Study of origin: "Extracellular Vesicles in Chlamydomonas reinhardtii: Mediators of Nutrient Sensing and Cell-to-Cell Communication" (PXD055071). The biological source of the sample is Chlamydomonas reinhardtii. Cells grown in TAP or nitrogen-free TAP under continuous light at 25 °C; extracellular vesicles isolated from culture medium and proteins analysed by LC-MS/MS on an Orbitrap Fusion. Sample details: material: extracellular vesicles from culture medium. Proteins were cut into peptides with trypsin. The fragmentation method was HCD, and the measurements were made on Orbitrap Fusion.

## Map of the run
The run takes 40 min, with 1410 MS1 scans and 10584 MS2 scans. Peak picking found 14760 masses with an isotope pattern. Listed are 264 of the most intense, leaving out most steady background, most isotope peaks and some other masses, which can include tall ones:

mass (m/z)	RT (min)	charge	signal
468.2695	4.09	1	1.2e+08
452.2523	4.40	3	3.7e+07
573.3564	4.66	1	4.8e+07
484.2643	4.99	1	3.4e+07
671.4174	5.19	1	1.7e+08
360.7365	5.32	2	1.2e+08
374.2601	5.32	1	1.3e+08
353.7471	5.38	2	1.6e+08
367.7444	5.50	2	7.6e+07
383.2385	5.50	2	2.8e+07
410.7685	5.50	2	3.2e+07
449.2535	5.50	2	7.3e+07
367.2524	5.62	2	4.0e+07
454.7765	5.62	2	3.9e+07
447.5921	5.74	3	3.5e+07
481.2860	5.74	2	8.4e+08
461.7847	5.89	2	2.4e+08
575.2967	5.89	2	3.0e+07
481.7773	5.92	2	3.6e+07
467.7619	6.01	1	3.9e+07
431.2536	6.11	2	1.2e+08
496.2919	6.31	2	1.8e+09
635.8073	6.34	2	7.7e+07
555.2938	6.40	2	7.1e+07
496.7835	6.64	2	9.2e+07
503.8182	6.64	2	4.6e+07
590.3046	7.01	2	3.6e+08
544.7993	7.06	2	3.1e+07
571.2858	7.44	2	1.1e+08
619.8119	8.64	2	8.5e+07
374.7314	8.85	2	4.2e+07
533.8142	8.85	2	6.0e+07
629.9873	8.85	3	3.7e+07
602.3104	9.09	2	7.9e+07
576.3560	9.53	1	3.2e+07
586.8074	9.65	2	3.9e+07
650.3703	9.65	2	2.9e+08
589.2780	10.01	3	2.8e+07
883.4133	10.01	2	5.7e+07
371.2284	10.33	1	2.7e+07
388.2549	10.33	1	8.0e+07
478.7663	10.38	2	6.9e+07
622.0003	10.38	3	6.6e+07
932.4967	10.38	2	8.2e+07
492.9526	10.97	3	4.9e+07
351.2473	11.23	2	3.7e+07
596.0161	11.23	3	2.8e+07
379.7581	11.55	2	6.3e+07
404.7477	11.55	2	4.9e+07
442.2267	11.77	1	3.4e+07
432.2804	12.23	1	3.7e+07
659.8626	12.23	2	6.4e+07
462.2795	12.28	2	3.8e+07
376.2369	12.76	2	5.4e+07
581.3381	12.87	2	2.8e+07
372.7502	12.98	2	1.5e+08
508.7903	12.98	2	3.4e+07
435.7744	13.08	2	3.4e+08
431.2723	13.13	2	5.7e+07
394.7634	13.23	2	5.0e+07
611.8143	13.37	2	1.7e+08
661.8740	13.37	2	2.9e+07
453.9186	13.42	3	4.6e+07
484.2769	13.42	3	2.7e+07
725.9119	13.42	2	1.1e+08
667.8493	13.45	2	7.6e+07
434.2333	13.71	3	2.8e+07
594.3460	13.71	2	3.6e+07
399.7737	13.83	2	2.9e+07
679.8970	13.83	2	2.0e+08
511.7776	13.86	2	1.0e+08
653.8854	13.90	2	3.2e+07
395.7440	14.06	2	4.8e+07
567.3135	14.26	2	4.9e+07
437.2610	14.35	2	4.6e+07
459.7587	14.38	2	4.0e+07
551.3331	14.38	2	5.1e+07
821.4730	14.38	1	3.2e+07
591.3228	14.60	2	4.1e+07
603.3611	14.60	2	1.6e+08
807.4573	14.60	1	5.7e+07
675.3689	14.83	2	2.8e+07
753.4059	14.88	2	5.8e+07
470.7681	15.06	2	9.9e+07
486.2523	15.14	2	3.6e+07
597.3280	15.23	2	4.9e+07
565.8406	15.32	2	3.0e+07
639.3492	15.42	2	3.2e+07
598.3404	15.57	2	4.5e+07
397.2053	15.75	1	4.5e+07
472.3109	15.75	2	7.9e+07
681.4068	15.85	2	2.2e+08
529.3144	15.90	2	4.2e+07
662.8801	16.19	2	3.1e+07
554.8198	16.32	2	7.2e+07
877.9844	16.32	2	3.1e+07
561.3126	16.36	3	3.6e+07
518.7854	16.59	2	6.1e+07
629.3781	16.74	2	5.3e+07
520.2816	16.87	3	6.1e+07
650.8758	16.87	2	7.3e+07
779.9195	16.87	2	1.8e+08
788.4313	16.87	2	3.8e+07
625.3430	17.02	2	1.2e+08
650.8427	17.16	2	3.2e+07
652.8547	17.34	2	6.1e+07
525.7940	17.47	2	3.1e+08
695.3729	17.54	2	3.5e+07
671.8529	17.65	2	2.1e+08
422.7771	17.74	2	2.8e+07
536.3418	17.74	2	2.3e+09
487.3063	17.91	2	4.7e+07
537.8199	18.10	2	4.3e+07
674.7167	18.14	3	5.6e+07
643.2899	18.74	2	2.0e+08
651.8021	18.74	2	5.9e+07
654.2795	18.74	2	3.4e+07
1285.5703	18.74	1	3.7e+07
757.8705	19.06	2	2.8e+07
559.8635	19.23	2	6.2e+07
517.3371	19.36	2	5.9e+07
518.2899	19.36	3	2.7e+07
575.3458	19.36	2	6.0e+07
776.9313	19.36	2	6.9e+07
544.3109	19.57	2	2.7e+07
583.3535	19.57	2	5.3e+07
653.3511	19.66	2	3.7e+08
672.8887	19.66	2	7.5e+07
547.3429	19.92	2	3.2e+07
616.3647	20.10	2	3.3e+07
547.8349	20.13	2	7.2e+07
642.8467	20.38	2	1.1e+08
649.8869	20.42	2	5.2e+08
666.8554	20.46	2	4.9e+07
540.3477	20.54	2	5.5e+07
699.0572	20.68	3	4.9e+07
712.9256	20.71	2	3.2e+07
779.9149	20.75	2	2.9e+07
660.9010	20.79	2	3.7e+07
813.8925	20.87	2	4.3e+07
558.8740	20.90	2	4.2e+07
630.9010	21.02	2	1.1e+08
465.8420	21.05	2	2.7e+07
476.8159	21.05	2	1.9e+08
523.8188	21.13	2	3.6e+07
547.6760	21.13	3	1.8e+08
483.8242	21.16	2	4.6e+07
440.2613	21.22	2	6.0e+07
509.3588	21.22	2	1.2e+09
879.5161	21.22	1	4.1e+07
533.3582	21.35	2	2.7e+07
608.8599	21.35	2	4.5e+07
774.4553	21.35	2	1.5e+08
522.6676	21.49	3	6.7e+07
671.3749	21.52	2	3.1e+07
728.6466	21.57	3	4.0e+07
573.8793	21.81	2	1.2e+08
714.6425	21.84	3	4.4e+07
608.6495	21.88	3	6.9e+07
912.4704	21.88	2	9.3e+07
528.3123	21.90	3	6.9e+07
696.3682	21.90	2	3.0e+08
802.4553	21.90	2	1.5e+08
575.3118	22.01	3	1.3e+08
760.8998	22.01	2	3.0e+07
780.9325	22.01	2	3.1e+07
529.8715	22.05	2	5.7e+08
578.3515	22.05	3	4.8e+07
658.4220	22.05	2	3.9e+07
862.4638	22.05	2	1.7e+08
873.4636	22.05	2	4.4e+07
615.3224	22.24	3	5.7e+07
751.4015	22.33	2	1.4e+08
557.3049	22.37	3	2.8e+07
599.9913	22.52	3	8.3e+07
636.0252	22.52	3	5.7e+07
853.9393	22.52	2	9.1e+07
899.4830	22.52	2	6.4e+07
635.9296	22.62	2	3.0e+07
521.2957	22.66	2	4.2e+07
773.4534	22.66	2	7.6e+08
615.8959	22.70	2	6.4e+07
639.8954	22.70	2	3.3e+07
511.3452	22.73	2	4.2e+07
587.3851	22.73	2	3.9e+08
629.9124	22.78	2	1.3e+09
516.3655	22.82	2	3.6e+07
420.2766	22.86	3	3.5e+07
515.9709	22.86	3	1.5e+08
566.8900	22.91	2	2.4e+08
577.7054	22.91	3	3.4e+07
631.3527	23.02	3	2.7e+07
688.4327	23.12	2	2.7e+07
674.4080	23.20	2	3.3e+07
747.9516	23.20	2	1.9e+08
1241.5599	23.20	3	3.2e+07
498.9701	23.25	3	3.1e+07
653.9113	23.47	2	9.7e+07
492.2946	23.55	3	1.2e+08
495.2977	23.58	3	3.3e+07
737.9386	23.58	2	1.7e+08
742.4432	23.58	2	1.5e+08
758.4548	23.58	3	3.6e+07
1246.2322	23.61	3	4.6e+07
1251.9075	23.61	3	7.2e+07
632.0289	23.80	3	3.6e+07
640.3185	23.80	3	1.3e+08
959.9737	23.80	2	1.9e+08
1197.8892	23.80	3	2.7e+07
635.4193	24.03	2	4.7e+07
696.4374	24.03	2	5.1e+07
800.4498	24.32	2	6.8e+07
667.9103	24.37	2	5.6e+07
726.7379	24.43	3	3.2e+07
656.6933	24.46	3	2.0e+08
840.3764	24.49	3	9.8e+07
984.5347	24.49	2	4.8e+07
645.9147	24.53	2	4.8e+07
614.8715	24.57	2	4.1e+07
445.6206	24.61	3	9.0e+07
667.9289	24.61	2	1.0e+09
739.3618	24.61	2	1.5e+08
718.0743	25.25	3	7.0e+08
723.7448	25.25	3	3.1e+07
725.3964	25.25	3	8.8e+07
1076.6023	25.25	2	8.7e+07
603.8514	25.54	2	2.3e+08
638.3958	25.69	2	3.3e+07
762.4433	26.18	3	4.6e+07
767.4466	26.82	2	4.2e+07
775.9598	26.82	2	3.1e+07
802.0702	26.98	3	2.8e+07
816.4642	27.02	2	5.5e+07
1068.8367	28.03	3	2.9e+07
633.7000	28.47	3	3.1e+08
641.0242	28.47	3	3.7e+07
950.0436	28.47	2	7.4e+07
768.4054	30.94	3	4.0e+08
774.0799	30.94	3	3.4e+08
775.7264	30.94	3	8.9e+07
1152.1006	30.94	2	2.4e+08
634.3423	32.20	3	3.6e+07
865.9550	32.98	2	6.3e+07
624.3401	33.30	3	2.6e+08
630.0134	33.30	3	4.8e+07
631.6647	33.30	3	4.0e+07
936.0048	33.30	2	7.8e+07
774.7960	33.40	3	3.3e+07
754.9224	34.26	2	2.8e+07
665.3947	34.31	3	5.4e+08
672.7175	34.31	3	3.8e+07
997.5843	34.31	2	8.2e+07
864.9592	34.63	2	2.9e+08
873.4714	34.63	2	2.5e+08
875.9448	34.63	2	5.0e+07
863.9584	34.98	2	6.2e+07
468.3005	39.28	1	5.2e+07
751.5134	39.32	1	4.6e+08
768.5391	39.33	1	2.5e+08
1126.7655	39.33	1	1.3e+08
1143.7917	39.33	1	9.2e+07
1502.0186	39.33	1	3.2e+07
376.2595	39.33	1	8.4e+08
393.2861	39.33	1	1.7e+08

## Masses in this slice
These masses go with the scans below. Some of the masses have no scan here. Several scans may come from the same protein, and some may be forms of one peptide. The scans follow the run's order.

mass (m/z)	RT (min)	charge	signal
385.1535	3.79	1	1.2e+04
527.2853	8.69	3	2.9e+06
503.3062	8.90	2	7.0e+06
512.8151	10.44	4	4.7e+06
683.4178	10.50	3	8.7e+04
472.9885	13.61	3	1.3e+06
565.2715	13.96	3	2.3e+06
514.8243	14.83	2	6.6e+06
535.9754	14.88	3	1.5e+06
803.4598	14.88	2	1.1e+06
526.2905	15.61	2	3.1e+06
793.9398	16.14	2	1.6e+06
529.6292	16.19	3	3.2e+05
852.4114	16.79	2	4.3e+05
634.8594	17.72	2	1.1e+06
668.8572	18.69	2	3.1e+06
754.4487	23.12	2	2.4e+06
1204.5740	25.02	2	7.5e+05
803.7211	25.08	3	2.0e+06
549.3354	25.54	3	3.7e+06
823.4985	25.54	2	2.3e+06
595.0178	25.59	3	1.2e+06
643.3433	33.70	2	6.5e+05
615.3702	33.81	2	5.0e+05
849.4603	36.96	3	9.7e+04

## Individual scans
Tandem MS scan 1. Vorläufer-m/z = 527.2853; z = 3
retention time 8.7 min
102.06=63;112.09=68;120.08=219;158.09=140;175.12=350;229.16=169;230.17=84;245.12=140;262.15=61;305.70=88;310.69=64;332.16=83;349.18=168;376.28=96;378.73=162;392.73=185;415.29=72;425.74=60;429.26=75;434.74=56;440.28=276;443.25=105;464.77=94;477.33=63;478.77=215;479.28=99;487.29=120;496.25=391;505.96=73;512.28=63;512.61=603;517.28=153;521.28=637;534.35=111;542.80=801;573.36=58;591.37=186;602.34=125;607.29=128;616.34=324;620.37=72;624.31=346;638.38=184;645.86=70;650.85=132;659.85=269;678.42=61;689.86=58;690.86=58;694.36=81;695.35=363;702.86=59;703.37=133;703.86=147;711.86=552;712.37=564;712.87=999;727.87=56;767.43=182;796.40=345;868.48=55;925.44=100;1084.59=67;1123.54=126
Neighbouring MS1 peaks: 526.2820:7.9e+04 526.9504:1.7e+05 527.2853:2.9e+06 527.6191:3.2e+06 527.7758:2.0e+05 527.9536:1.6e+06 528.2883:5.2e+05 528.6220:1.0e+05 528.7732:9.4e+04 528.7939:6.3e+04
Interpretation: (+229.16)-ARPTETAQFSSR (near certain)
Protein: Centromere protein J C-terminal domain-containing protein (CHLRE_06g303200v5, A0A2K3DR82)
Fragment annotation: 542.80 = b8²⁺ | 521.28 = prec-H2O³⁺ | 496.25 = y4 | 695.35 = y6 | 175.12 = y1 | 624.31 = y5 | 796.40 = y7 | 616.34 = b9²⁺ | 440.28 = b2-NH3 | 659.85 = b10²⁺ | 120.08 = F immonium | 478.77 = b7²⁺ | 392.73 = b5²⁺ | 638.38 = b4-NH3 | 767.43 = b5-NH3 | 229.16 = b2²⁺ | 349.18 = y3 | 703.86 = b11²⁺ iso1 | 245.12 = y2-NH3 | 158.09 = y1-NH3 | 703.37 = b11²⁺ | 650.85 = b10-H2O²⁺ | 607.29 = y5-NH3 | 1123.54 = y10 | 443.25 = b6²⁺ | 925.44 = y8 | 230.17 = cleaved tag | 332.16 = y3-NH3 | 694.36 = b11-H2O²⁺ | 112.09 = R-NH3 immonium | 1084.59 = b8 | 102.06 = E immonium | 262.15 = y2 | 434.74 = b6-NH3²⁺ | 868.48 = b6-NH3

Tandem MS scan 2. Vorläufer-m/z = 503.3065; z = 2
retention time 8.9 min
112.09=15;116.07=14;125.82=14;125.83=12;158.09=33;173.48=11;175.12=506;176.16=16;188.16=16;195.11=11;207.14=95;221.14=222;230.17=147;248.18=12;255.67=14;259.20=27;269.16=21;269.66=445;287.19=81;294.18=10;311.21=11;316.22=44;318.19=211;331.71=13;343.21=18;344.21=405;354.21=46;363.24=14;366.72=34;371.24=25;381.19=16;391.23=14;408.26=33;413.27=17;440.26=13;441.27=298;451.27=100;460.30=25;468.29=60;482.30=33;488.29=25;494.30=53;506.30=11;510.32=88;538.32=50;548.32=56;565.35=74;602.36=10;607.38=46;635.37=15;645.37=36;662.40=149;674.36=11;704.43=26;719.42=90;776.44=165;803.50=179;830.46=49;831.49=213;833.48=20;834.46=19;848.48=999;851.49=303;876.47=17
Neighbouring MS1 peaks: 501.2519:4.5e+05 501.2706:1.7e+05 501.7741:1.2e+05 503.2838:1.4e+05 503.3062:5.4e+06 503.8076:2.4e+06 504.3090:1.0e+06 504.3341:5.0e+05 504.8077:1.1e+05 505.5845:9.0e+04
Interpretation: (+229.16)-GGPPPPVR (near certain)
Protein: Uncharacterized protein (CHLRE_09g408200v5, A8J4I2)
Fragment annotation: 175.12 = y1 | 344.21 = b2 | 441.27 = b3 | 831.49 = b7 | 803.50 = a7 | 662.40 = y6 | 230.17 = cleaved tag | 451.27 = y4-NH3 | 719.42 = y7 | 510.32 = a4 | 287.19 = b1 | 565.35 = y5 | 468.29 = y4 | 548.32 = y5-NH3 | 494.30 = prec-H2O²⁺ | 538.32 = b4 | 354.21 = y3-NH3 | 607.38 = a5 | 316.22 = a2 | 645.37 = y6-NH3 | 158.09 = y1-NH3 | 259.20 = a1 | 371.24 = y3 | 488.29 = int PPPPV | 413.27 = a3 | 112.09 = R-NH3 immonium | 635.37 = b5 | 391.23 = int PPPV | 331.71 = y6²⁺ | 195.11 = int PP | 294.18 = int PPV

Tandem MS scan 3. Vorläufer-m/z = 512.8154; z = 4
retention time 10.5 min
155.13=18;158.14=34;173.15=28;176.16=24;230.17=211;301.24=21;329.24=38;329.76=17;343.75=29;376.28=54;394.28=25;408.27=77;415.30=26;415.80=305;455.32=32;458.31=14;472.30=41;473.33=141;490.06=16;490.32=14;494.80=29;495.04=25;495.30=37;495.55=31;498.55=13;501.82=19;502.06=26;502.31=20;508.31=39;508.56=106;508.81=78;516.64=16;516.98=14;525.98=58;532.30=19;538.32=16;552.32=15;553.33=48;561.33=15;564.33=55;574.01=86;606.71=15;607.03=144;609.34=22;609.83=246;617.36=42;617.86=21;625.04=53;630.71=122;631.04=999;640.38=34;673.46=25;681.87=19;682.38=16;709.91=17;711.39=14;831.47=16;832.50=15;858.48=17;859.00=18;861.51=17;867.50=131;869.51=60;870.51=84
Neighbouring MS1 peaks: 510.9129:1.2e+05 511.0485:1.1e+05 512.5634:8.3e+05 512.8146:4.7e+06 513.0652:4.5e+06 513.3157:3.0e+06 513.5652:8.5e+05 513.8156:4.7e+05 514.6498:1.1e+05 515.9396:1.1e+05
Interpretation: (+229.16)-VK(+229.16)EQC(+57.02)DK(+229.16)PK(+229.16) (near certain)
Protein: Pherophorin domain-containing protein (CHLRE_12g506750v5, A0A2K3D2V8)
Fragment annotation: 415.80 = y3²⁺ | 609.83 = b6²⁺ | 230.17 = cleaved tag | 473.33 = y2 | 508.56 = prec-NH3⁴⁺ | 574.01 = y8³⁺ | 508.81 = prec-NH3⁴⁺ iso1 | 408.27 = b3²⁺ | 525.98 = b7³⁺ | 376.28 = y1 | 553.33 = y5²⁺ | 617.36 = y6²⁺ | 472.30 = b4²⁺ | 508.31 = prec-H2O⁴⁺ | 329.24 = b1 | 455.32 = y2-H2O | 343.75 = b2²⁺ | 301.24 = a1 | 681.87 = y7²⁺ | 552.32 = b5²⁺

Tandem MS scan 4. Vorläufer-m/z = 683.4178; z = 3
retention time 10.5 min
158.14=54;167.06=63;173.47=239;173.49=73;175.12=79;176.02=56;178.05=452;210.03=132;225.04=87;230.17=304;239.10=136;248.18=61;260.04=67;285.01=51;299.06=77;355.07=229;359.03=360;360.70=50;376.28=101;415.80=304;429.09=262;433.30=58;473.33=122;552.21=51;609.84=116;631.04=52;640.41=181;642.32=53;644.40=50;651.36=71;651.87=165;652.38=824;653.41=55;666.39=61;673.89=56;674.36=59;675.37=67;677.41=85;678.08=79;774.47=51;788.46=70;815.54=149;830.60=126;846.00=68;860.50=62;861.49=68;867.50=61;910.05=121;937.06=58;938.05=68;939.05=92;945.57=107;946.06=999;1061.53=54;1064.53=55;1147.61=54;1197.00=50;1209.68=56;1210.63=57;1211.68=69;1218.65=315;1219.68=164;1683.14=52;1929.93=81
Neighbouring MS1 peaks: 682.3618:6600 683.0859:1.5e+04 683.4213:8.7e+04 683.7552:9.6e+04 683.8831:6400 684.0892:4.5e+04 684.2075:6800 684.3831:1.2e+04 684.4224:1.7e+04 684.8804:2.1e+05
Same neutral mass as scan 3, at another charge and at about the same time. Recurring here: that scan's b6²⁺, y1, y2 and y3²⁺.
Interpretation: (+229.16)-VK(+229.16)EQC(+57.02)DK(+229.16)PK(+229.16) (near certain)
Protein: Pherophorin domain-containing protein (CHLRE_12g506750v5, A0A2K3D2V8)
Fragment annotation: 1218.65 = b6 | 230.17 = cleaved tag | 415.80 = y3²⁺ | 815.54 = b3 | 830.60 = y3 | 473.33 = y2 | 609.84 = b6²⁺ | 376.28 = y1 | 677.41 = prec-H2O³⁺ | 788.46 = b7²⁺ | 860.50 = y8²⁺

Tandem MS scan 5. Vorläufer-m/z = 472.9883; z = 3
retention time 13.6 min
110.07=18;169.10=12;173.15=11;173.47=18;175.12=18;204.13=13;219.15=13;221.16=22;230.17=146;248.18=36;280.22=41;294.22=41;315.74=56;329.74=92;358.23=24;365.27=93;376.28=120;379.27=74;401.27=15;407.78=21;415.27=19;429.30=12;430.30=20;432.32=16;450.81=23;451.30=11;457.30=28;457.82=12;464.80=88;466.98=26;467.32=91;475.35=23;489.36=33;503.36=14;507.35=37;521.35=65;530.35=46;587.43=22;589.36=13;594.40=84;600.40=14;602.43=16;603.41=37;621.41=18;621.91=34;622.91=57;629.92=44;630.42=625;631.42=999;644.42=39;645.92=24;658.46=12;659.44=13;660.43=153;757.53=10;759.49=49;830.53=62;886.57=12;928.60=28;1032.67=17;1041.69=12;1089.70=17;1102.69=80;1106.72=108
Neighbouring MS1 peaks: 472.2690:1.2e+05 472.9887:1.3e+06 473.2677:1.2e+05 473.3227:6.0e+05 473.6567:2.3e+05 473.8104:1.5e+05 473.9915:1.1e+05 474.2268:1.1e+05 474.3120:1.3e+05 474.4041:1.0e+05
Interpretation: (+229.16)-K(+229.16)AVGNIK(+229.16) (near certain)
Protein: Cytoplasmic dynein 2 heavy chain 1 (DHC1B, Q9SMH5)
Fragment annotation: 660.43 = y4 | 230.17 = cleaved tag | 376.28 = y1 | 329.74 = b2²⁺ | 467.32 = prec-NH3³⁺ | 464.80 = b5²⁺ | 379.27 = b3²⁺ | 521.35 = b6²⁺ | 830.53 = y6 | 759.49 = y5 | 294.22 = b1²⁺ | 603.41 = y3 | 489.36 = y2 | 928.60 = b5 | 466.98 = prec-H2O³⁺ | 587.43 = b1 | 407.78 = b4²⁺ | 1041.69 = b6 | 658.46 = b2

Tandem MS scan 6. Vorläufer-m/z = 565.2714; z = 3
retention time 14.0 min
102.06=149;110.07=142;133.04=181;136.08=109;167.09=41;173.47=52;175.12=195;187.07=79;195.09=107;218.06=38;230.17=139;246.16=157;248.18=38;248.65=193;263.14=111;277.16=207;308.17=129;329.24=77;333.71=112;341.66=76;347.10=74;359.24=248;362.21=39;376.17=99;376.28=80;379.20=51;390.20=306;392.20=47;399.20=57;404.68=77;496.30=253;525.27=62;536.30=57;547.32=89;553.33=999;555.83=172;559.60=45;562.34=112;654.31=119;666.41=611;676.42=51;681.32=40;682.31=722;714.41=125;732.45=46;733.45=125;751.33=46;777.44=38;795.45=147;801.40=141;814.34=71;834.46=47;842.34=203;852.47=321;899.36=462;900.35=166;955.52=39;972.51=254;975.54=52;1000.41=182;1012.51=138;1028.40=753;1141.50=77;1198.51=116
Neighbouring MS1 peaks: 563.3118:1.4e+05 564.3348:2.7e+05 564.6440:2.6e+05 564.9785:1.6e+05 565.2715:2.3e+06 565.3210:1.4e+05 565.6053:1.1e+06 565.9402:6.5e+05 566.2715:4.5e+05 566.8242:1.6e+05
Interpretation: (+229.16)-C(+57.02)YEC(+57.02)GEIGHIAR (near certain)
Protein: Uncharacterized protein (CHLRE_09g408200v5, A8J4I2)
Fragment annotation: 1028.40 = b6 | 682.31 = b3 | 666.41 = y6 | 899.36 = b5 | 852.47 = y8 | 390.20 = b1 | 496.30 = y4 | 359.24 = y3 | 277.16 = y5²⁺ | 842.34 = b4 | 175.12 = y1 | 248.65 = y4²⁺ | 1000.41 = a6 | 133.04 = C(cam) immonium | 246.16 = y2 | 102.06 = E immonium | 795.45 = y7 | 110.07 = H immonium | 230.17 = cleaved tag | 1012.51 = y9 | 308.17 = int IGH | 654.31 = a3 | 1198.51 = b8 | 333.71 = y6²⁺ | 136.08 = Y immonium | 195.09 = int GH | 187.07 = int GE | 347.10 = int EC(+57.02)G | 814.34 = a4 | 525.27 = a2 | 536.30 = y5-NH3 | 834.46 = y8-H2O | 559.60 = prec-NH3³⁺ | 167.09 = int GH-CO | 362.21 = a1 | 218.06 = int C(+57.02)G | 777.44 = y7-H2O

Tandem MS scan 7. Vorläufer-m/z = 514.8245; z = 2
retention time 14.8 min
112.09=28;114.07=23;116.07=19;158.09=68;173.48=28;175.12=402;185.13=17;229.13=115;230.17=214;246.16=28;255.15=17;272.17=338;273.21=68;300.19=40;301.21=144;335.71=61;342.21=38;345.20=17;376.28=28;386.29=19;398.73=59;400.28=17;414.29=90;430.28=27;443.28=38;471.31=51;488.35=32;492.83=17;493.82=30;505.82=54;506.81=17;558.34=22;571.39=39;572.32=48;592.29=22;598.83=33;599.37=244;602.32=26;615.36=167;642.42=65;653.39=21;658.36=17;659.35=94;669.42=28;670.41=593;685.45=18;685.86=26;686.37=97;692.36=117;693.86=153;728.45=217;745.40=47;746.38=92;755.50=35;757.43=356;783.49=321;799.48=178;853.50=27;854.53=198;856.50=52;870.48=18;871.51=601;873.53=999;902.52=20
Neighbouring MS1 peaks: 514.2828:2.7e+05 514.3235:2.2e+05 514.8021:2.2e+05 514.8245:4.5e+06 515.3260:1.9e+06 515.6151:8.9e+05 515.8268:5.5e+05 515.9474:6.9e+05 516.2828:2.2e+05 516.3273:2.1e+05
Interpretation: (+229.16)-ALGQALAR (near certain)
Protein: Cytoplasmic dynein 2 heavy chain 1 (DHC1B, Q9SMH5)
Fragment annotation: 670.41 = b5 | 175.12 = y1 | 783.49 = b6 | 599.37 = b4 | 728.45 = y7 | 230.17 = cleaved tag | 854.53 = b7 | 615.36 = y6 | 301.21 = b1 | 229.13 = y2-NH3 | 414.29 = b2 | 158.09 = y1-NH3 | 273.21 = a1 | 642.42 = a5 | 505.82 = prec-H2O²⁺ | 471.31 = b3 | 342.21 = y3-NH3 | 755.50 = a6 | 112.09 = R-NH3 immonium | 246.16 = y2 | 430.28 = y4 | 558.34 = y5 | 653.39 = b5-NH3 | 386.29 = a2 | 185.13 = int AL

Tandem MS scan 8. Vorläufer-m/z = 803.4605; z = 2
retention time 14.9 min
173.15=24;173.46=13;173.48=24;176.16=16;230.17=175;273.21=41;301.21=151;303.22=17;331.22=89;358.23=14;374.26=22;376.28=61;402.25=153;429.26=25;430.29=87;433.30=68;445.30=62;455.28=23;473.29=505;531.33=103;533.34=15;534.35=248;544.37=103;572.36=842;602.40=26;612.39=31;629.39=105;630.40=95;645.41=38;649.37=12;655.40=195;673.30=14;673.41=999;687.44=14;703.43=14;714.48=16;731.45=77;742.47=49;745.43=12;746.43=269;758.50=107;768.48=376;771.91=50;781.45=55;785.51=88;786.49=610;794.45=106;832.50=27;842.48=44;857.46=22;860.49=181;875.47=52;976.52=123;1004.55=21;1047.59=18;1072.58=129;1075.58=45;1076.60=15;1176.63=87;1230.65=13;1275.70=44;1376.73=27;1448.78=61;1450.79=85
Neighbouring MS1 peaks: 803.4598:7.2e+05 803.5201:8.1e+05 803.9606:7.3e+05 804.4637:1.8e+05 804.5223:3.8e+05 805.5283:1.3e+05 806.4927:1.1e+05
Interpretation: (+229.16)-TVTVTEPDGTK(+229.16) (near certain)
Protein: Centromere protein J C-terminal domain-containing protein (CHLRE_06g303200v5, A0A2K3DR82)
Fragment annotation: 746.43 = y5 | 534.35 = y3 | 860.49 = b6 | 230.17 = cleaved tag | 1072.58 = b8 | 976.52 = y7 | 794.45 = prec-H2O²⁺ | 531.33 = b3 | 630.40 = b4 | 331.22 = b1 | 1176.63 = y9 | 430.29 = b2 | 731.45 = b5 | 376.28 = y1 | 875.47 = y6 | 1075.58 = y8 | 1275.70 = y10 | 842.48 = b6-H2O | 612.39 = b4-H2O | 832.50 = a6 | 857.46 = y6-H2O | 303.22 = a1 | 1230.65 = b10 | 649.37 = y4

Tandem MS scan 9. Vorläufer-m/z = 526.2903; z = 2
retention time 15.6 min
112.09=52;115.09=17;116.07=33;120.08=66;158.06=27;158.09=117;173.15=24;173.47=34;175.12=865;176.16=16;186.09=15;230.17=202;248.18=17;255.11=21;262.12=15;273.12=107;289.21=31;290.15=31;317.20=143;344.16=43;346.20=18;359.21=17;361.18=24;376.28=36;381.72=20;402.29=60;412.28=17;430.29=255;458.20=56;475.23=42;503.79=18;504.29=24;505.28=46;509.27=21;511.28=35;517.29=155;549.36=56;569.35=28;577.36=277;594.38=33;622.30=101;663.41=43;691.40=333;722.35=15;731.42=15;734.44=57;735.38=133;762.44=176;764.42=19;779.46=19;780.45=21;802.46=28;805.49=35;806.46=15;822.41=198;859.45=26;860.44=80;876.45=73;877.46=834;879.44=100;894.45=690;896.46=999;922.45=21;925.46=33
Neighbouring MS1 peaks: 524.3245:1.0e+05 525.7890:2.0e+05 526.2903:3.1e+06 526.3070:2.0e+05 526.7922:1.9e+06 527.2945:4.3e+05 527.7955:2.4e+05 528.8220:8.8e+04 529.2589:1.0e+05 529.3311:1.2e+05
Interpretation: (+229.16)-SLFNADR (near certain)
Protein: Cytoplasmic dynein 2 heavy chain 1 (DHC1B, Q9SMH5)
Fragment annotation: 175.12 = y1 | 877.46 = b6 | 691.40 = b4 | 577.36 = b3 | 430.29 = b2 | 230.17 = cleaved tag | 762.44 = b5 | 517.29 = prec-H2O²⁺ | 317.20 = b1 | 735.38 = y6 | 158.09 = y1-NH3 | 273.12 = y2-NH3 | 622.30 = y5 | 860.44 = b6-NH3 | 120.08 = F immonium | 402.29 = a2 | 734.44 = a5 | 458.20 = y4-NH3 | 549.36 = a3 | 112.09 = R-NH3 immonium | 663.41 = a4 | 344.16 = y3-NH3 | 475.23 = y4 | 290.15 = y2 | 859.45 = b6-H2O | 361.18 = y3 | 412.28 = b2-H2O | 186.09 = int NA | 262.12 = int FN

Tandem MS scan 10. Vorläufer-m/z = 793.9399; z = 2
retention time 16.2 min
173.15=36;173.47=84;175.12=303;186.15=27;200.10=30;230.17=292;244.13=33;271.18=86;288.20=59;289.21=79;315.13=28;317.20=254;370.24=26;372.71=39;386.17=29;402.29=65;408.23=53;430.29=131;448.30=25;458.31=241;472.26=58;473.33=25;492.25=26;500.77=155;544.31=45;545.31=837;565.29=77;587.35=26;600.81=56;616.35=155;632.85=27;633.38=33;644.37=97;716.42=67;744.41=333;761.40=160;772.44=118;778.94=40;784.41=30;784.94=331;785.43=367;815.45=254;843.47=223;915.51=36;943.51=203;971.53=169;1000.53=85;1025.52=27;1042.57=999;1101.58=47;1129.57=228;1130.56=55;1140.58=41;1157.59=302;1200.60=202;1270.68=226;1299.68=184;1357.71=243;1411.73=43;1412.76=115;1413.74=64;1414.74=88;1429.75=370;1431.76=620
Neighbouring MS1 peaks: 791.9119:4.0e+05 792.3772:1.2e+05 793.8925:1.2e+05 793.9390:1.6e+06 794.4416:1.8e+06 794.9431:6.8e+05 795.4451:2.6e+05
Interpretation: (+229.16)-SLDAQAQGEAVIR (near certain)
Protein: Cytoplasmic dynein 2 heavy chain 1 (DHC1B, Q9SMH5)
Fragment annotation: 1042.57 = y10 | 545.31 = b3 | 785.43 = prec-NH3²⁺ | 744.41 = b5 | 784.94 = prec-H2O²⁺ | 175.12 = y1 | 1157.59 = y11 | 230.17 = cleaved tag | 317.20 = b1 | 815.45 = b6 | 458.31 = y4 | 1129.57 = b9 | 1270.68 = y12 | 843.47 = y8 | 943.51 = b7 | 1200.60 = b10 | 1299.68 = b11 | 971.53 = y9 | 616.35 = b4 | 430.29 = b2 | 772.44 = y7 | 1412.76 = b12 | 644.37 = y6 | 271.18 = y2-NH3 | 1000.53 = b8 | 289.21 = a1 | 716.42 = a5 | 402.29 = a2 | 288.20 = y2 | 1101.58 = a9 | 915.51 = a7 | 200.10 = int AQ | 386.17 = int DAQA | 315.13 = int DAQ | 587.35 = y5 | 370.24 = y3-NH3

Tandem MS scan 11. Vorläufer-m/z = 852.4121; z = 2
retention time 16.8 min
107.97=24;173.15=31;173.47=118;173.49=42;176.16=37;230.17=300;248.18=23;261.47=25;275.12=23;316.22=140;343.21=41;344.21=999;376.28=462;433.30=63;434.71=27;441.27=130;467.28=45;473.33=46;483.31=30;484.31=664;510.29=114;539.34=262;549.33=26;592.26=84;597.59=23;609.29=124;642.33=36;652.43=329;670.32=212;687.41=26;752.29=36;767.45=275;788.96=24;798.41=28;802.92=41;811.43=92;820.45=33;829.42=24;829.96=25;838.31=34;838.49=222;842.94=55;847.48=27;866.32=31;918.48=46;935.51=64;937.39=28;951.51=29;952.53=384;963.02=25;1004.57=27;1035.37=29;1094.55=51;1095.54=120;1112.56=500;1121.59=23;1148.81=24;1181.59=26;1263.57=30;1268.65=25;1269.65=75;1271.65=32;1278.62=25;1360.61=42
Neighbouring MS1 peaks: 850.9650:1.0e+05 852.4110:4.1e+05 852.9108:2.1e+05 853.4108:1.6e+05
Interpretation: (+229.16)-NPC(+47.98)C(+57.02)NADLYK(+229.16) (very likely)
Protein: Pherophorin domain-containing protein (CHLRE_12g506750v5, A0A2K3D2V8)
Fragment annotation: 344.21 = b1 | 1112.56 = y7 | 376.28 = y1 | 952.53 = y6 | 652.43 = y3 | 230.17 = cleaved tag | 767.45 = y4 | 539.34 = y2 | 838.49 = y5 | 316.22 = a1 | 441.27 = b2 | 1095.54 = y7-NH3 | 592.26 = b3 | 935.51 = y6-NH3 | 1094.55 = y7-H2O | 1360.61 = y9 | 752.29 = b4 | 866.32 = b5 | 1263.57 = y8 | 1035.37 = b7-NH3 | 937.39 = b6

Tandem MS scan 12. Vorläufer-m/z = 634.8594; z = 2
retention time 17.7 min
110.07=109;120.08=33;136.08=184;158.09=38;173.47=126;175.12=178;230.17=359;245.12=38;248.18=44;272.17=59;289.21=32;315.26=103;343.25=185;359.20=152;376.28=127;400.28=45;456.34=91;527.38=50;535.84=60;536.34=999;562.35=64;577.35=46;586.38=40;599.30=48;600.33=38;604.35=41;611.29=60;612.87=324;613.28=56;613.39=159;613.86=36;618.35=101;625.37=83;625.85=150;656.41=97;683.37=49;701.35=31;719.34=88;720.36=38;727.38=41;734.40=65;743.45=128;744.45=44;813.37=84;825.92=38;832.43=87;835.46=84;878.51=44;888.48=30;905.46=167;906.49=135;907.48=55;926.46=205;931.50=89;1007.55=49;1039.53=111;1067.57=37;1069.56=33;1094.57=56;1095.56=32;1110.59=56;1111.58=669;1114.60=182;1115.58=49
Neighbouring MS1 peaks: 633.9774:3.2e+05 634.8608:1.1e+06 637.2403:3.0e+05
Interpretation: (+229.16)-LLAESYTSR (near certain)
Protein: Mg-protoporphyrin IX chelatase (CHLRE_05g242000v5, A8I531)
Fragment annotation: 230.17 = cleaved tag | 926.46 = y8 | 343.25 = b1 | 136.08 = Y immonium | 175.12 = y1 | 625.85 = prec-H2O²⁺ | 743.45 = b5 | 315.26 = a1 | 656.41 = b4 | 456.34 = b2 | 813.37 = y7 | 613.28 = y5 | 1094.57 = b8 | 527.38 = b3 | 1007.55 = b7 | 245.12 = y2-NH3 | 158.09 = y1-NH3

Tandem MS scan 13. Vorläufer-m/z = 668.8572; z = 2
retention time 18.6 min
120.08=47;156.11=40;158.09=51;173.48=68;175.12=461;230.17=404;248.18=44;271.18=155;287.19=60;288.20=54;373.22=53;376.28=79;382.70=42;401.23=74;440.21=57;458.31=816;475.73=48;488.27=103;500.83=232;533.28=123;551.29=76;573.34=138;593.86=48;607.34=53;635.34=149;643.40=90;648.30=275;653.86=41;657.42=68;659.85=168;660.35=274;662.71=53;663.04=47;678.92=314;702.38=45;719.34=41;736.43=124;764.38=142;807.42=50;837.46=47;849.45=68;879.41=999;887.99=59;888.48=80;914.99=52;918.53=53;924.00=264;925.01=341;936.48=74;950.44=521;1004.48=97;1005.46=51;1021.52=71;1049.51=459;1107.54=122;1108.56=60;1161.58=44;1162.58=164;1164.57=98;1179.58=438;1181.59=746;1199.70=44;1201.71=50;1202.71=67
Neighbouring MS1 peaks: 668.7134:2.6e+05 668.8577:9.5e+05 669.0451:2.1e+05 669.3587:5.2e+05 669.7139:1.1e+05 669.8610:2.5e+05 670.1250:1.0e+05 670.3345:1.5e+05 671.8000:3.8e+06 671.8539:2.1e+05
Interpretation: (+229.16)-GNSFEDAVIR (near certain)
Protein: Cytoplasmic dynein 2 heavy chain 1 (DHC1B, Q9SMH5)
Fragment annotation: 879.41 = b6 | 458.31 = y4 | 950.44 = b7 | 175.12 = y1 | 1049.51 = b8 | 230.17 = cleaved tag | 660.35 = prec-NH3²⁺ | 659.85 = prec-H2O²⁺ | 1162.58 = b9 | 271.18 = y2-NH3 | 635.34 = b4 | 764.38 = b5 | 573.34 = y5 | 488.27 = b3 | 401.23 = b2 | 936.48 = y8 | 1021.52 = a8 | 849.45 = y7 | 287.19 = b1 | 288.20 = y2 | 607.34 = a4 | 158.09 = y1-NH3 | 120.08 = F immonium | 702.38 = y6

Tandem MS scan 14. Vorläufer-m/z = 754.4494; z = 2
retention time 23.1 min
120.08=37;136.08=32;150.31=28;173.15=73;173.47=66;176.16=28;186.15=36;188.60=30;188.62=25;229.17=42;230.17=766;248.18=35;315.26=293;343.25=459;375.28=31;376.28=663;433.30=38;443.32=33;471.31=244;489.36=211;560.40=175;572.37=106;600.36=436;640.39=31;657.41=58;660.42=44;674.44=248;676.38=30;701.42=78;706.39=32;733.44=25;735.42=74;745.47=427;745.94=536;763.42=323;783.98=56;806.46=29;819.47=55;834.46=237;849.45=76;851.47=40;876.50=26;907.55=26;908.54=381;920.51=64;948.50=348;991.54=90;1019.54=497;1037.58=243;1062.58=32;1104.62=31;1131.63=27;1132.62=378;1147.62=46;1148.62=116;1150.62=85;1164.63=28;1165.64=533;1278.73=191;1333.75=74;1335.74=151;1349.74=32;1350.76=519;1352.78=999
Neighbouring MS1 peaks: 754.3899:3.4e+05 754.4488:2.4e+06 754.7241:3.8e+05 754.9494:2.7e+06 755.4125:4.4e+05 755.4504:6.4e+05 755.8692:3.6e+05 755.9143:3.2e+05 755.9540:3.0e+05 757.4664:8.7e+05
Interpretation: (+229.16)-IQEYANAIK(+229.16) (near certain)
Protein: Cytoplasmic dynein 2 heavy chain 1 (DHC1B, Q9SMH5)
Fragment annotation: 230.17 = cleaved tag | 376.28 = y1 | 745.94 = prec-NH3²⁺ | 1165.64 = y8 | 1019.54 = b7 | 343.25 = b1 | 600.36 = b3 | 908.54 = y6 | 1132.62 = b8 | 948.50 = b6 | 763.42 = b4 | 315.26 = a1 | 674.44 = y4 | 471.31 = b2 | 1037.58 = y7 | 834.46 = b5 | 489.36 = y2 | 560.40 = y3 | 1148.62 = y8-NH3 | 572.37 = a3 | 735.42 = a4 | 920.51 = a6 | 657.41 = y4-NH3 | 1147.62 = y8-H2O | 443.32 = a2 | 136.08 = Y immonium | 806.46 = a5

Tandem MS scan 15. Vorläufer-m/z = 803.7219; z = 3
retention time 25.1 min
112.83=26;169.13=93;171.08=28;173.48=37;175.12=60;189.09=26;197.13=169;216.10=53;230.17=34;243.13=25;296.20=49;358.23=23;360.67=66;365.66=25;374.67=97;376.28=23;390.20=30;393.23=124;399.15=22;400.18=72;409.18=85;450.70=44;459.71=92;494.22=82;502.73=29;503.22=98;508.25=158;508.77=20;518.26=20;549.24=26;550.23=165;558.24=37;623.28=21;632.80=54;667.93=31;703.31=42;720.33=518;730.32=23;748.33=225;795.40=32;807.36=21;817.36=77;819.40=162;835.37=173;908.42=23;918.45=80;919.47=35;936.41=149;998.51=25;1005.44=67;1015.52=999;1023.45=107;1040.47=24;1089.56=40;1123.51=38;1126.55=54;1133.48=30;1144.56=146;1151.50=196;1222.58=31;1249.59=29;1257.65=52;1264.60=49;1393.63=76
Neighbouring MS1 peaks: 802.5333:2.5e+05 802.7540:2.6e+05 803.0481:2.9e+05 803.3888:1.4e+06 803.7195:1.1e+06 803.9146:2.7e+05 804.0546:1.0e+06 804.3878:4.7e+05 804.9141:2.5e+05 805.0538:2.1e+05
Interpretation: (+229.16)-C(+57.02)C(+57.02)PTSTSQLEPVVPDDAFR as its M+1 isotope (near certain)
Protein: Pherophorin domain-containing protein (CHLRE_12g506750v5, A0A2K3D2V8)
Fragment annotation: 1015.52 = y9 | 720.33 = y6 | 748.33 = b4 | 1151.50 = b8 | 835.37 = b5 | 197.13 = int PV | 550.23 = b2 | 819.40 = y7 | 508.25 = y4 | 936.41 = b6 | 1144.56 = y10 | 393.23 = y3 | 1023.45 = b7 | 169.13 = int PV-CO | 817.36 = b5-H2O | 1393.63 = b10 | 1005.44 = b7-H2O | 360.67 = y6²⁺ | 175.12 = y1 | 1126.55 = y10-H2O | 216.10 = int SQ | 1257.65 = y11 | 1264.60 = b9 | 296.20 = int PVV | 703.31 = y6-NH3 | 1123.51 = a8 | 230.17 = cleaved tag | 390.20 = b1 | 171.08 = int TS-H2O | 189.09 = int TS | 243.13 = int LE | 908.42 = a6 | 730.32 = b4-H2O | 399.15 = int PDDA | 623.28 = y5

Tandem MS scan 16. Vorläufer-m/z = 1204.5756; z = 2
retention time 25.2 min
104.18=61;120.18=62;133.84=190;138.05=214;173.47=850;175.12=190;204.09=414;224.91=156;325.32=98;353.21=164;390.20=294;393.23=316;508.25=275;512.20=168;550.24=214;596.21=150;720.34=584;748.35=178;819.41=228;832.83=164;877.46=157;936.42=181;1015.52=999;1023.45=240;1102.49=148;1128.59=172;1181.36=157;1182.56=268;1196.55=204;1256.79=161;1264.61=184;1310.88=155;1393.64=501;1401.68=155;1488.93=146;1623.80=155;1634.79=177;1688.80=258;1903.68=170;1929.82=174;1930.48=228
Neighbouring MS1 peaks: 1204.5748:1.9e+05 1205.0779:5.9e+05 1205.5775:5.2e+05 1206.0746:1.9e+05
Interpretation: (+229.16)-C(+57.02)C(+57.02)PTSTSQLEPVVPDDAFR (near certain)
Protein: Pherophorin domain-containing protein (CHLRE_12g506750v5, A0A2K3D2V8)
Fragment annotation: 1015.52 = y9 | 720.34 = y6 | 1393.64 = b10 | 393.23 = y3 | 390.20 = b1 | 508.25 = y4 | 1688.80 = b13 | 1023.45 = b7 | 819.41 = y7 | 550.24 = b2 | 175.12 = y1 | 1264.61 = b9 | 936.42 = b6

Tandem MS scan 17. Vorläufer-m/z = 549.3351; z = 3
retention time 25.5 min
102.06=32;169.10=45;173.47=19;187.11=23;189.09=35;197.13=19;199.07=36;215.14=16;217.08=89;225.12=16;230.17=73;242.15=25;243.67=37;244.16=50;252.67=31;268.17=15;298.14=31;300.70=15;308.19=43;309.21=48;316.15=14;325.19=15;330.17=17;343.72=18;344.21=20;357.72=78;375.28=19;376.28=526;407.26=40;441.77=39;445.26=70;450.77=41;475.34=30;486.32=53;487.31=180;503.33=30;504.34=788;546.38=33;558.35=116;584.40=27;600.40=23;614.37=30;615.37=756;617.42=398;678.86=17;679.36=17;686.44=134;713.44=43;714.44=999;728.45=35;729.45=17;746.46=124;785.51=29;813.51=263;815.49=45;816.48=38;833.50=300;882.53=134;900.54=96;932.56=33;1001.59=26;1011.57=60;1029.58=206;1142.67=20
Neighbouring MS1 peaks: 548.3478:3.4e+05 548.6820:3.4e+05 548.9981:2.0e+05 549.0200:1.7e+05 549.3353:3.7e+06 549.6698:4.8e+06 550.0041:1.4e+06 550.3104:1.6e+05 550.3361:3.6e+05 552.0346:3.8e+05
Interpretation: (+229.16)-NTLGVVSELQK(+229.16) (near certain)
Protein: Cytoplasmic dynein 2 heavy chain 1 (DHC1B, Q9SMH5)
Fragment annotation: 714.44 = b5 | 504.34 = y2 | 615.37 = b4 | 376.28 = y1 | 617.42 = y3 | 833.50 = y5 | 813.51 = b6 | 1029.58 = b8 | 487.31 = y2-NH3 | 882.53 = b7-H2O | 686.44 = a5 | 746.46 = y4 | 558.35 = b3 | 900.54 = b7 | 217.08 = int SE | 230.17 = cleaved tag | 445.26 = b2 | 1011.57 = b8-H2O | 486.32 = y2-H2O | 244.16 = y2-NH3²⁺ | 309.21 = y3²⁺ | 815.49 = y5-H2O | 169.10 = int VS-H2O | 199.07 = int SE-H2O | 189.09 = int SE-CO | 728.45 = y4-H2O | 932.56 = y6 | 102.06 = E immonium | 252.67 = y2²⁺ | 298.14 = int VSE-H2O | 785.51 = a6 | 1001.59 = a8 | 242.15 = int LQ | 600.40 = y3-NH3 | 187.11 = int VS | 344.21 = b1 | 1142.67 = b9 | 197.13 = int TL-H2O | 330.17 = int SEL | 215.14 = int TL | 300.70 = y3-NH3²⁺ | 316.15 = int VSE

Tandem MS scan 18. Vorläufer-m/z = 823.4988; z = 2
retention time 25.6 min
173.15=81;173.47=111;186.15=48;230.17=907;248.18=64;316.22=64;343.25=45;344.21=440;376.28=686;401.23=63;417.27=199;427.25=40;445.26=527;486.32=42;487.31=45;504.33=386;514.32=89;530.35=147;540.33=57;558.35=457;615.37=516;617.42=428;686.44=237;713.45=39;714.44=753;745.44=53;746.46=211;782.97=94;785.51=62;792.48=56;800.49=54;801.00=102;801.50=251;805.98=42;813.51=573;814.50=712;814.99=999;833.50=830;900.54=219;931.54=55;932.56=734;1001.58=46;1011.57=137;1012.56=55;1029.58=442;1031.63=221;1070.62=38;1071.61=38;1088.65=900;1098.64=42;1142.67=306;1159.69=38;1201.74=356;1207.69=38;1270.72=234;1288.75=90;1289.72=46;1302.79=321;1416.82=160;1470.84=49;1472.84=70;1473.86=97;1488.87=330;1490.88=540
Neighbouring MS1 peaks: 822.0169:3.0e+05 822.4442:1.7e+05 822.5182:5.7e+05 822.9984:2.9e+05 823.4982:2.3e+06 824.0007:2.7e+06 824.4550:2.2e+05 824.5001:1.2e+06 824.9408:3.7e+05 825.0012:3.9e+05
Same neutral mass as scan 17, at another charge and at about the same time. The peaks in common include scan 17's b8, b9, y1, y2, y3, y4, y5 and y6.
Interpretation: (+229.16)-NTLGVVSELQK(+229.16) (near certain)
Protein: Cytoplasmic dynein 2 heavy chain 1 (DHC1B, Q9SMH5)
Fragment annotation: 814.99 = prec-NH3²⁺ | 230.17 = cleaved tag | 1088.65 = y8 | 833.50 = y5 | 714.44 = b5 | 932.56 = y6 | 814.50 = prec-H2O²⁺ | 376.28 = y1 | 813.51 = b6 | 445.26 = b2 | 615.37 = b4 | 558.35 = b3 | 1029.58 = b8 | 344.21 = b1 | 617.42 = y3 | 504.33 = y2 | 1201.74 = y9 | 1302.79 = y10 | 1142.67 = b9 | 686.44 = a5 | 1270.72 = b10 | 1031.63 = y7 | 900.54 = b7 | 746.46 = y4 | 417.27 = a2 | 530.35 = a3 | 1011.57 = b8-H2O | 316.22 = a1 | 785.51 = a6 | 540.33 = b3-H2O | 1012.56 = b8-NH3 | 1001.58 = a8 | 487.31 = y2-NH3 | 486.32 = y2-H2O | 427.25 = b2-H2O

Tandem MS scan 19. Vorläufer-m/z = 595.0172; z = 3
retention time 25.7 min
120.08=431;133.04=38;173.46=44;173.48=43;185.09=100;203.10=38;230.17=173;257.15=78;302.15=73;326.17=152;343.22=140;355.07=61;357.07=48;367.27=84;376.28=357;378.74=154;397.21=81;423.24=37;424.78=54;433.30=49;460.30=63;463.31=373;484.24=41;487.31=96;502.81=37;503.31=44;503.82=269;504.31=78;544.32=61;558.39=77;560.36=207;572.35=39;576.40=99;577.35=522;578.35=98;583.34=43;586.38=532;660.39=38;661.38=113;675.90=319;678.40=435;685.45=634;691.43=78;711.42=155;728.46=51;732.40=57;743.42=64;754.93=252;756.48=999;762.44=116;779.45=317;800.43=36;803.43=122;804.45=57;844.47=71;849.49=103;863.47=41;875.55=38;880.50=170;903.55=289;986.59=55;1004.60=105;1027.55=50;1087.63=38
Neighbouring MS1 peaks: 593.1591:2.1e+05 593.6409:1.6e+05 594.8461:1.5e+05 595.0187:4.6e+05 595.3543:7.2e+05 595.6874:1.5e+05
Interpretation: (+229.16)-VGTVVAFTTTNSK(+229.16) (near certain)
Protein: Centromere protein J C-terminal domain-containing protein (CHLRE_06g303200v5, A0A2K3DR82)
Fragment annotation: 756.48 = b6 | 685.45 = b5 | 586.38 = b4 | 577.35 = y3 | 678.40 = y4 | 120.08 = F immonium | 463.31 = y2 | 376.28 = y1 | 779.45 = y5 | 903.55 = b7 | 230.17 = cleaved tag | 880.50 = y6 | 661.38 = y4-NH3 | 1004.60 = b8 | 185.09 = int TT-H2O | 487.31 = b3 | 558.39 = a4 | 986.59 = b8-H2O | 1027.55 = y7 | 863.47 = y6-NH3 | 660.39 = y4-H2O | 1087.63 = b9-H2O | 875.55 = a7 | 203.10 = int TT

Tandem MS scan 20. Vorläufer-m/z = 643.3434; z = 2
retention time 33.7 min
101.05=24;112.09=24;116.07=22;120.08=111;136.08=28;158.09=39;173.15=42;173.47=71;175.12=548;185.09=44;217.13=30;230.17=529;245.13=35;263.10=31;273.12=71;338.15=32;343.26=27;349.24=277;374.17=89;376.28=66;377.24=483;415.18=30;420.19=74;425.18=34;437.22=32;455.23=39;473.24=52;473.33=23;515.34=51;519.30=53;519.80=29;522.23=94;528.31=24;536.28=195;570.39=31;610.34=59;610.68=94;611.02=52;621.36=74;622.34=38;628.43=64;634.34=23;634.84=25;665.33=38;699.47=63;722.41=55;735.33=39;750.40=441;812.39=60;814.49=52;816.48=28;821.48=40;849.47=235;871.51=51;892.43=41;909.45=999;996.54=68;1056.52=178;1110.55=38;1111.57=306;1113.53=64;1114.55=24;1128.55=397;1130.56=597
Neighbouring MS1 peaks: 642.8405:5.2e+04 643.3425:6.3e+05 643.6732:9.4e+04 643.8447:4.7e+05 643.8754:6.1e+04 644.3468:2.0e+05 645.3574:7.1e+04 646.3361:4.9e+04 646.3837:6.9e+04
Interpretation: (+229.16)-FPFEVFDR (near certain)
Protein: Protein kinase domain-containing protein (CHLRE_15g640750v5, A0A2K3CWE4)
Fragment annotation: 909.45 = y7 | 175.12 = y1 | 230.17 = cleaved tag | 377.24 = b1 | 750.40 = b4 | 1111.57 = b7 | 349.24 = a1 | 849.47 = b5 | 536.28 = y4 | 120.08 = F immonium | 374.17 = int PFE | 621.36 = b3 | 420.19 = y3-NH3 | 273.12 = y2-NH3 | 996.54 = b6 | 722.41 = a4 | 473.24 = int PFEV | 892.43 = y7-NH3 | 821.48 = a5 | 735.33 = int PFEVFD | 158.09 = y1-NH3 | 455.23 = y7²⁺ | 665.33 = y5 | 245.13 = int PF | 437.22 = y3 | 263.10 = int FD | 217.13 = int PF-CO | 634.84 = prec-H2O²⁺ iso1 | 112.09 = R-NH3 immonium | 634.34 = prec-H2O²⁺

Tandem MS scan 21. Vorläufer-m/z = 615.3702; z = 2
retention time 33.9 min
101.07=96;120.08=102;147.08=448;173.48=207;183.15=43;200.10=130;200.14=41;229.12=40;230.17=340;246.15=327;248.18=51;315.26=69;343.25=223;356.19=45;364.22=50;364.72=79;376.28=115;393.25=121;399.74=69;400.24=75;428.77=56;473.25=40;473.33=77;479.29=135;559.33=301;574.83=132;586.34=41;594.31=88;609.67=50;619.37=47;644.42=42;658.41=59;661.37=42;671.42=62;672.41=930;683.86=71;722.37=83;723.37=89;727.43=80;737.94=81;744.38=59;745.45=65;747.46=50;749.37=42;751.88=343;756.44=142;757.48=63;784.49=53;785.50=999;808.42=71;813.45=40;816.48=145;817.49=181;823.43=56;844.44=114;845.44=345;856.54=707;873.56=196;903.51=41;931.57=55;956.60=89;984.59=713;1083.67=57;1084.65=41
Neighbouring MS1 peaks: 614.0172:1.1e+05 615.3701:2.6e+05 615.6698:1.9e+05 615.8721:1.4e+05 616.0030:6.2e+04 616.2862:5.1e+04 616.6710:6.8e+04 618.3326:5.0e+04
Interpretation: (+229.16)-LSELLAQVQ (near certain)
Protein: Cytoplasmic dynein 2 heavy chain 1 (DHC1B, Q9SMH5)
Fragment annotation: 785.50 = b5 | 672.41 = b4 | 984.59 = b7 | 856.54 = b6 | 147.08 = y1 | 230.17 = cleaved tag | 246.15 = y2 | 559.33 = b3 | 343.25 = b1 | 200.10 = int AQ | 101.07 = Q immonium | 956.60 = a7 | 315.26 = a1 | 1083.67 = b8 | 356.19 = y3-H2O | 644.42 = a4 | 229.12 = y2-NH3

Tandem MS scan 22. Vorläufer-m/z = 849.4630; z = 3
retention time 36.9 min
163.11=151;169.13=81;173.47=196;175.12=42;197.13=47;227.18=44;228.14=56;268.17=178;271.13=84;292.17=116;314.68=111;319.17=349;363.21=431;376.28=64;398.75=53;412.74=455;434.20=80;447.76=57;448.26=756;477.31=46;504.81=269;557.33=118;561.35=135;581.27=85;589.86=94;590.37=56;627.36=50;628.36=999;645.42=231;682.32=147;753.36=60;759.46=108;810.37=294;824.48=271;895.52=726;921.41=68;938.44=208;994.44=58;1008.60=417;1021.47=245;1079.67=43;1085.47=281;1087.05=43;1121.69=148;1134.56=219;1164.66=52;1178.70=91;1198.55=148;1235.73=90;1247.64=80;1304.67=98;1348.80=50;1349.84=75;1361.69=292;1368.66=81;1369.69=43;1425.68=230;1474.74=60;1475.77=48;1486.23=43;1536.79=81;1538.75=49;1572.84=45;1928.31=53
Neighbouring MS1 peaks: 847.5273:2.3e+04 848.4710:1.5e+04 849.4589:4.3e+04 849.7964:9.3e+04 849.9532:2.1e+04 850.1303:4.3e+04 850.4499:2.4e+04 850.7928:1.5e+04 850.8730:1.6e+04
Interpretation: (+229.16)-AAAGGAPVALLGGLIM(+15.99)QGATFDGSR (near certain)
Protein: Cytoplasmic dynein 2 heavy chain 1 (DHC1B, Q9SMH5)
Fragment annotation: 628.36 = b6 | 895.52 = b9 | 1008.60 = b10 | 319.17 = y3 | 810.37 = y8 | 1361.69 = y14-CH4SO | 1085.47 = y10 | 824.48 = b8 | 1021.47 = y10-CH4SO | 1425.68 = y14 | 1134.56 = y11-CH4SO | 938.44 = y9 | 268.17 = int APV | 1121.69 = b11 | 1198.55 = y11 | 682.32 = y6 | 557.33 = b5 | 1178.70 = b12 | 1235.73 = b13 | 581.27 = y5 | 1368.66 = y13 | 169.13 = int PV-CO | 434.20 = y4 | 1247.64 = y12-CH4SO | 921.41 = y9-NH3 | 753.36 = y7 | 228.14 = int LGG | 1348.80 = b14 | 1538.75 = y15 | 197.13 = int PV | 227.18 = int LL | 175.12 = y1

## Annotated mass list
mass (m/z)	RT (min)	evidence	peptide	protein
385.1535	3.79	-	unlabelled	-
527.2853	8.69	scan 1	(+229.16)-ARPTETAQFSSR	Centromere protein J C-terminal domain-containing protein (A0A2K3DR82)
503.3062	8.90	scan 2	(+229.16)-GGPPPPVR	Uncharacterized protein (A8J4I2)
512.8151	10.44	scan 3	(+229.16)-VK(+229.16)EQC(+57.02)DK(+229.16)PK(+229.16)	Pherophorin domain-containing protein (A0A2K3D2V8)
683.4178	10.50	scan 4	(+229.16)-VK(+229.16)EQC(+57.02)DK(+229.16)PK(+229.16)	Pherophorin domain-containing protein (A0A2K3D2V8)
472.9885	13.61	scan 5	(+229.16)-K(+229.16)AVGNIK(+229.16)	DHC1B
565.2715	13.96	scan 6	(+229.16)-C(+57.02)YEC(+57.02)GEIGHIAR	Uncharacterized protein (A8J4I2)
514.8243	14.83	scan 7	(+229.16)-ALGQALAR	DHC1B
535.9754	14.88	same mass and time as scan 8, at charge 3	(+229.16)-TVTVTEPDGTK(+229.16)	Centromere protein J C-terminal domain-containing protein (A0A2K3DR82)
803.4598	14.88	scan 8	(+229.16)-TVTVTEPDGTK(+229.16)	Centromere protein J C-terminal domain-containing protein (A0A2K3DR82)
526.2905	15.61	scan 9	(+229.16)-SLFNADR	DHC1B
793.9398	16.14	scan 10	(+229.16)-SLDAQAQGEAVIR	DHC1B
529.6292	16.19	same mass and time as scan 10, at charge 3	(+229.16)-SLDAQAQGEAVIR	DHC1B
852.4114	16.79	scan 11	(+229.16)-NPC(+47.98)C(+57.02)NADLYK(+229.16)	Pherophorin domain-containing protein (A0A2K3D2V8)
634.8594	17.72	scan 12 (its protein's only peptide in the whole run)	(+229.16)-LLAESYTSR	Mg-protoporphyrin IX chelatase (A8I531) (rests on one peptide)
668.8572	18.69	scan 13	(+229.16)-GNSFEDAVIR	DHC1B
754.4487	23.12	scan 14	(+229.16)-IQEYANAIK(+229.16)	DHC1B
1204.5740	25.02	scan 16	(+229.16)-C(+57.02)C(+57.02)PTSTSQLEPVVPDDAFR	Pherophorin domain-containing protein (A0A2K3D2V8)
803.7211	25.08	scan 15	(+229.16)-C(+57.02)C(+57.02)PTSTSQLEPVVPDDAFR as its M+1 isotope	Pherophorin domain-containing protein (A0A2K3D2V8)
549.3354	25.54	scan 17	(+229.16)-NTLGVVSELQK(+229.16)	DHC1B
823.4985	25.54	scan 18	(+229.16)-NTLGVVSELQK(+229.16)	DHC1B
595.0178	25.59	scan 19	(+229.16)-VGTVVAFTTTNSK(+229.16)	Centromere protein J C-terminal domain-containing protein (A0A2K3DR82)
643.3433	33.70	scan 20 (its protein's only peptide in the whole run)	(+229.16)-FPFEVFDR	Protein kinase domain-containing protein (A0A2K3CWE4) (rests on one peptide)
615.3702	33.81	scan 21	(+229.16)-LSELLAQVQ	DHC1B
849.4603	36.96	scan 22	(+229.16)-AAAGGAPVALLGGLIM(+15.99)QGATFDGSR	DHC1B

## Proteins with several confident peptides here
- Scans 1, 8 and 19: 3 peptides of Centromere protein J C-terminal domain-containing protein (CHLRE_06g303200v5, A0A2K3DR82). These scans cover residues 1110-1120, 2157-2168 and 2421-2433 of its 2574 residues.
- Scans 2 and 6: 2 peptides of Uncharacterized protein (CHLRE_09g408200v5, A8J4I2). These scans cover residues 104-115 and 129-136 of its 200 residues.
- Scans 3, 4, 11, 15 and 16: 3 peptides of Pherophorin domain-containing protein (CHLRE_12g506750v5, A0A2K3D2V8). These scans cover residues 62-80 and 496-514 of its 517 residues.
- Scans 5, 7, 9, 10, 13, 14, 17, 18, 21 and 22: 9 peptides of Cytoplasmic dynein 2 heavy chain 1 (DHC1B, Q9SMH5). These scans cover residues 139-147, 574-584, 1139-1147, 1309-1321, 1755-1762, 3006-3012, 3087-3096, 3582-3588 and 4235-4259 of its 4334 residues.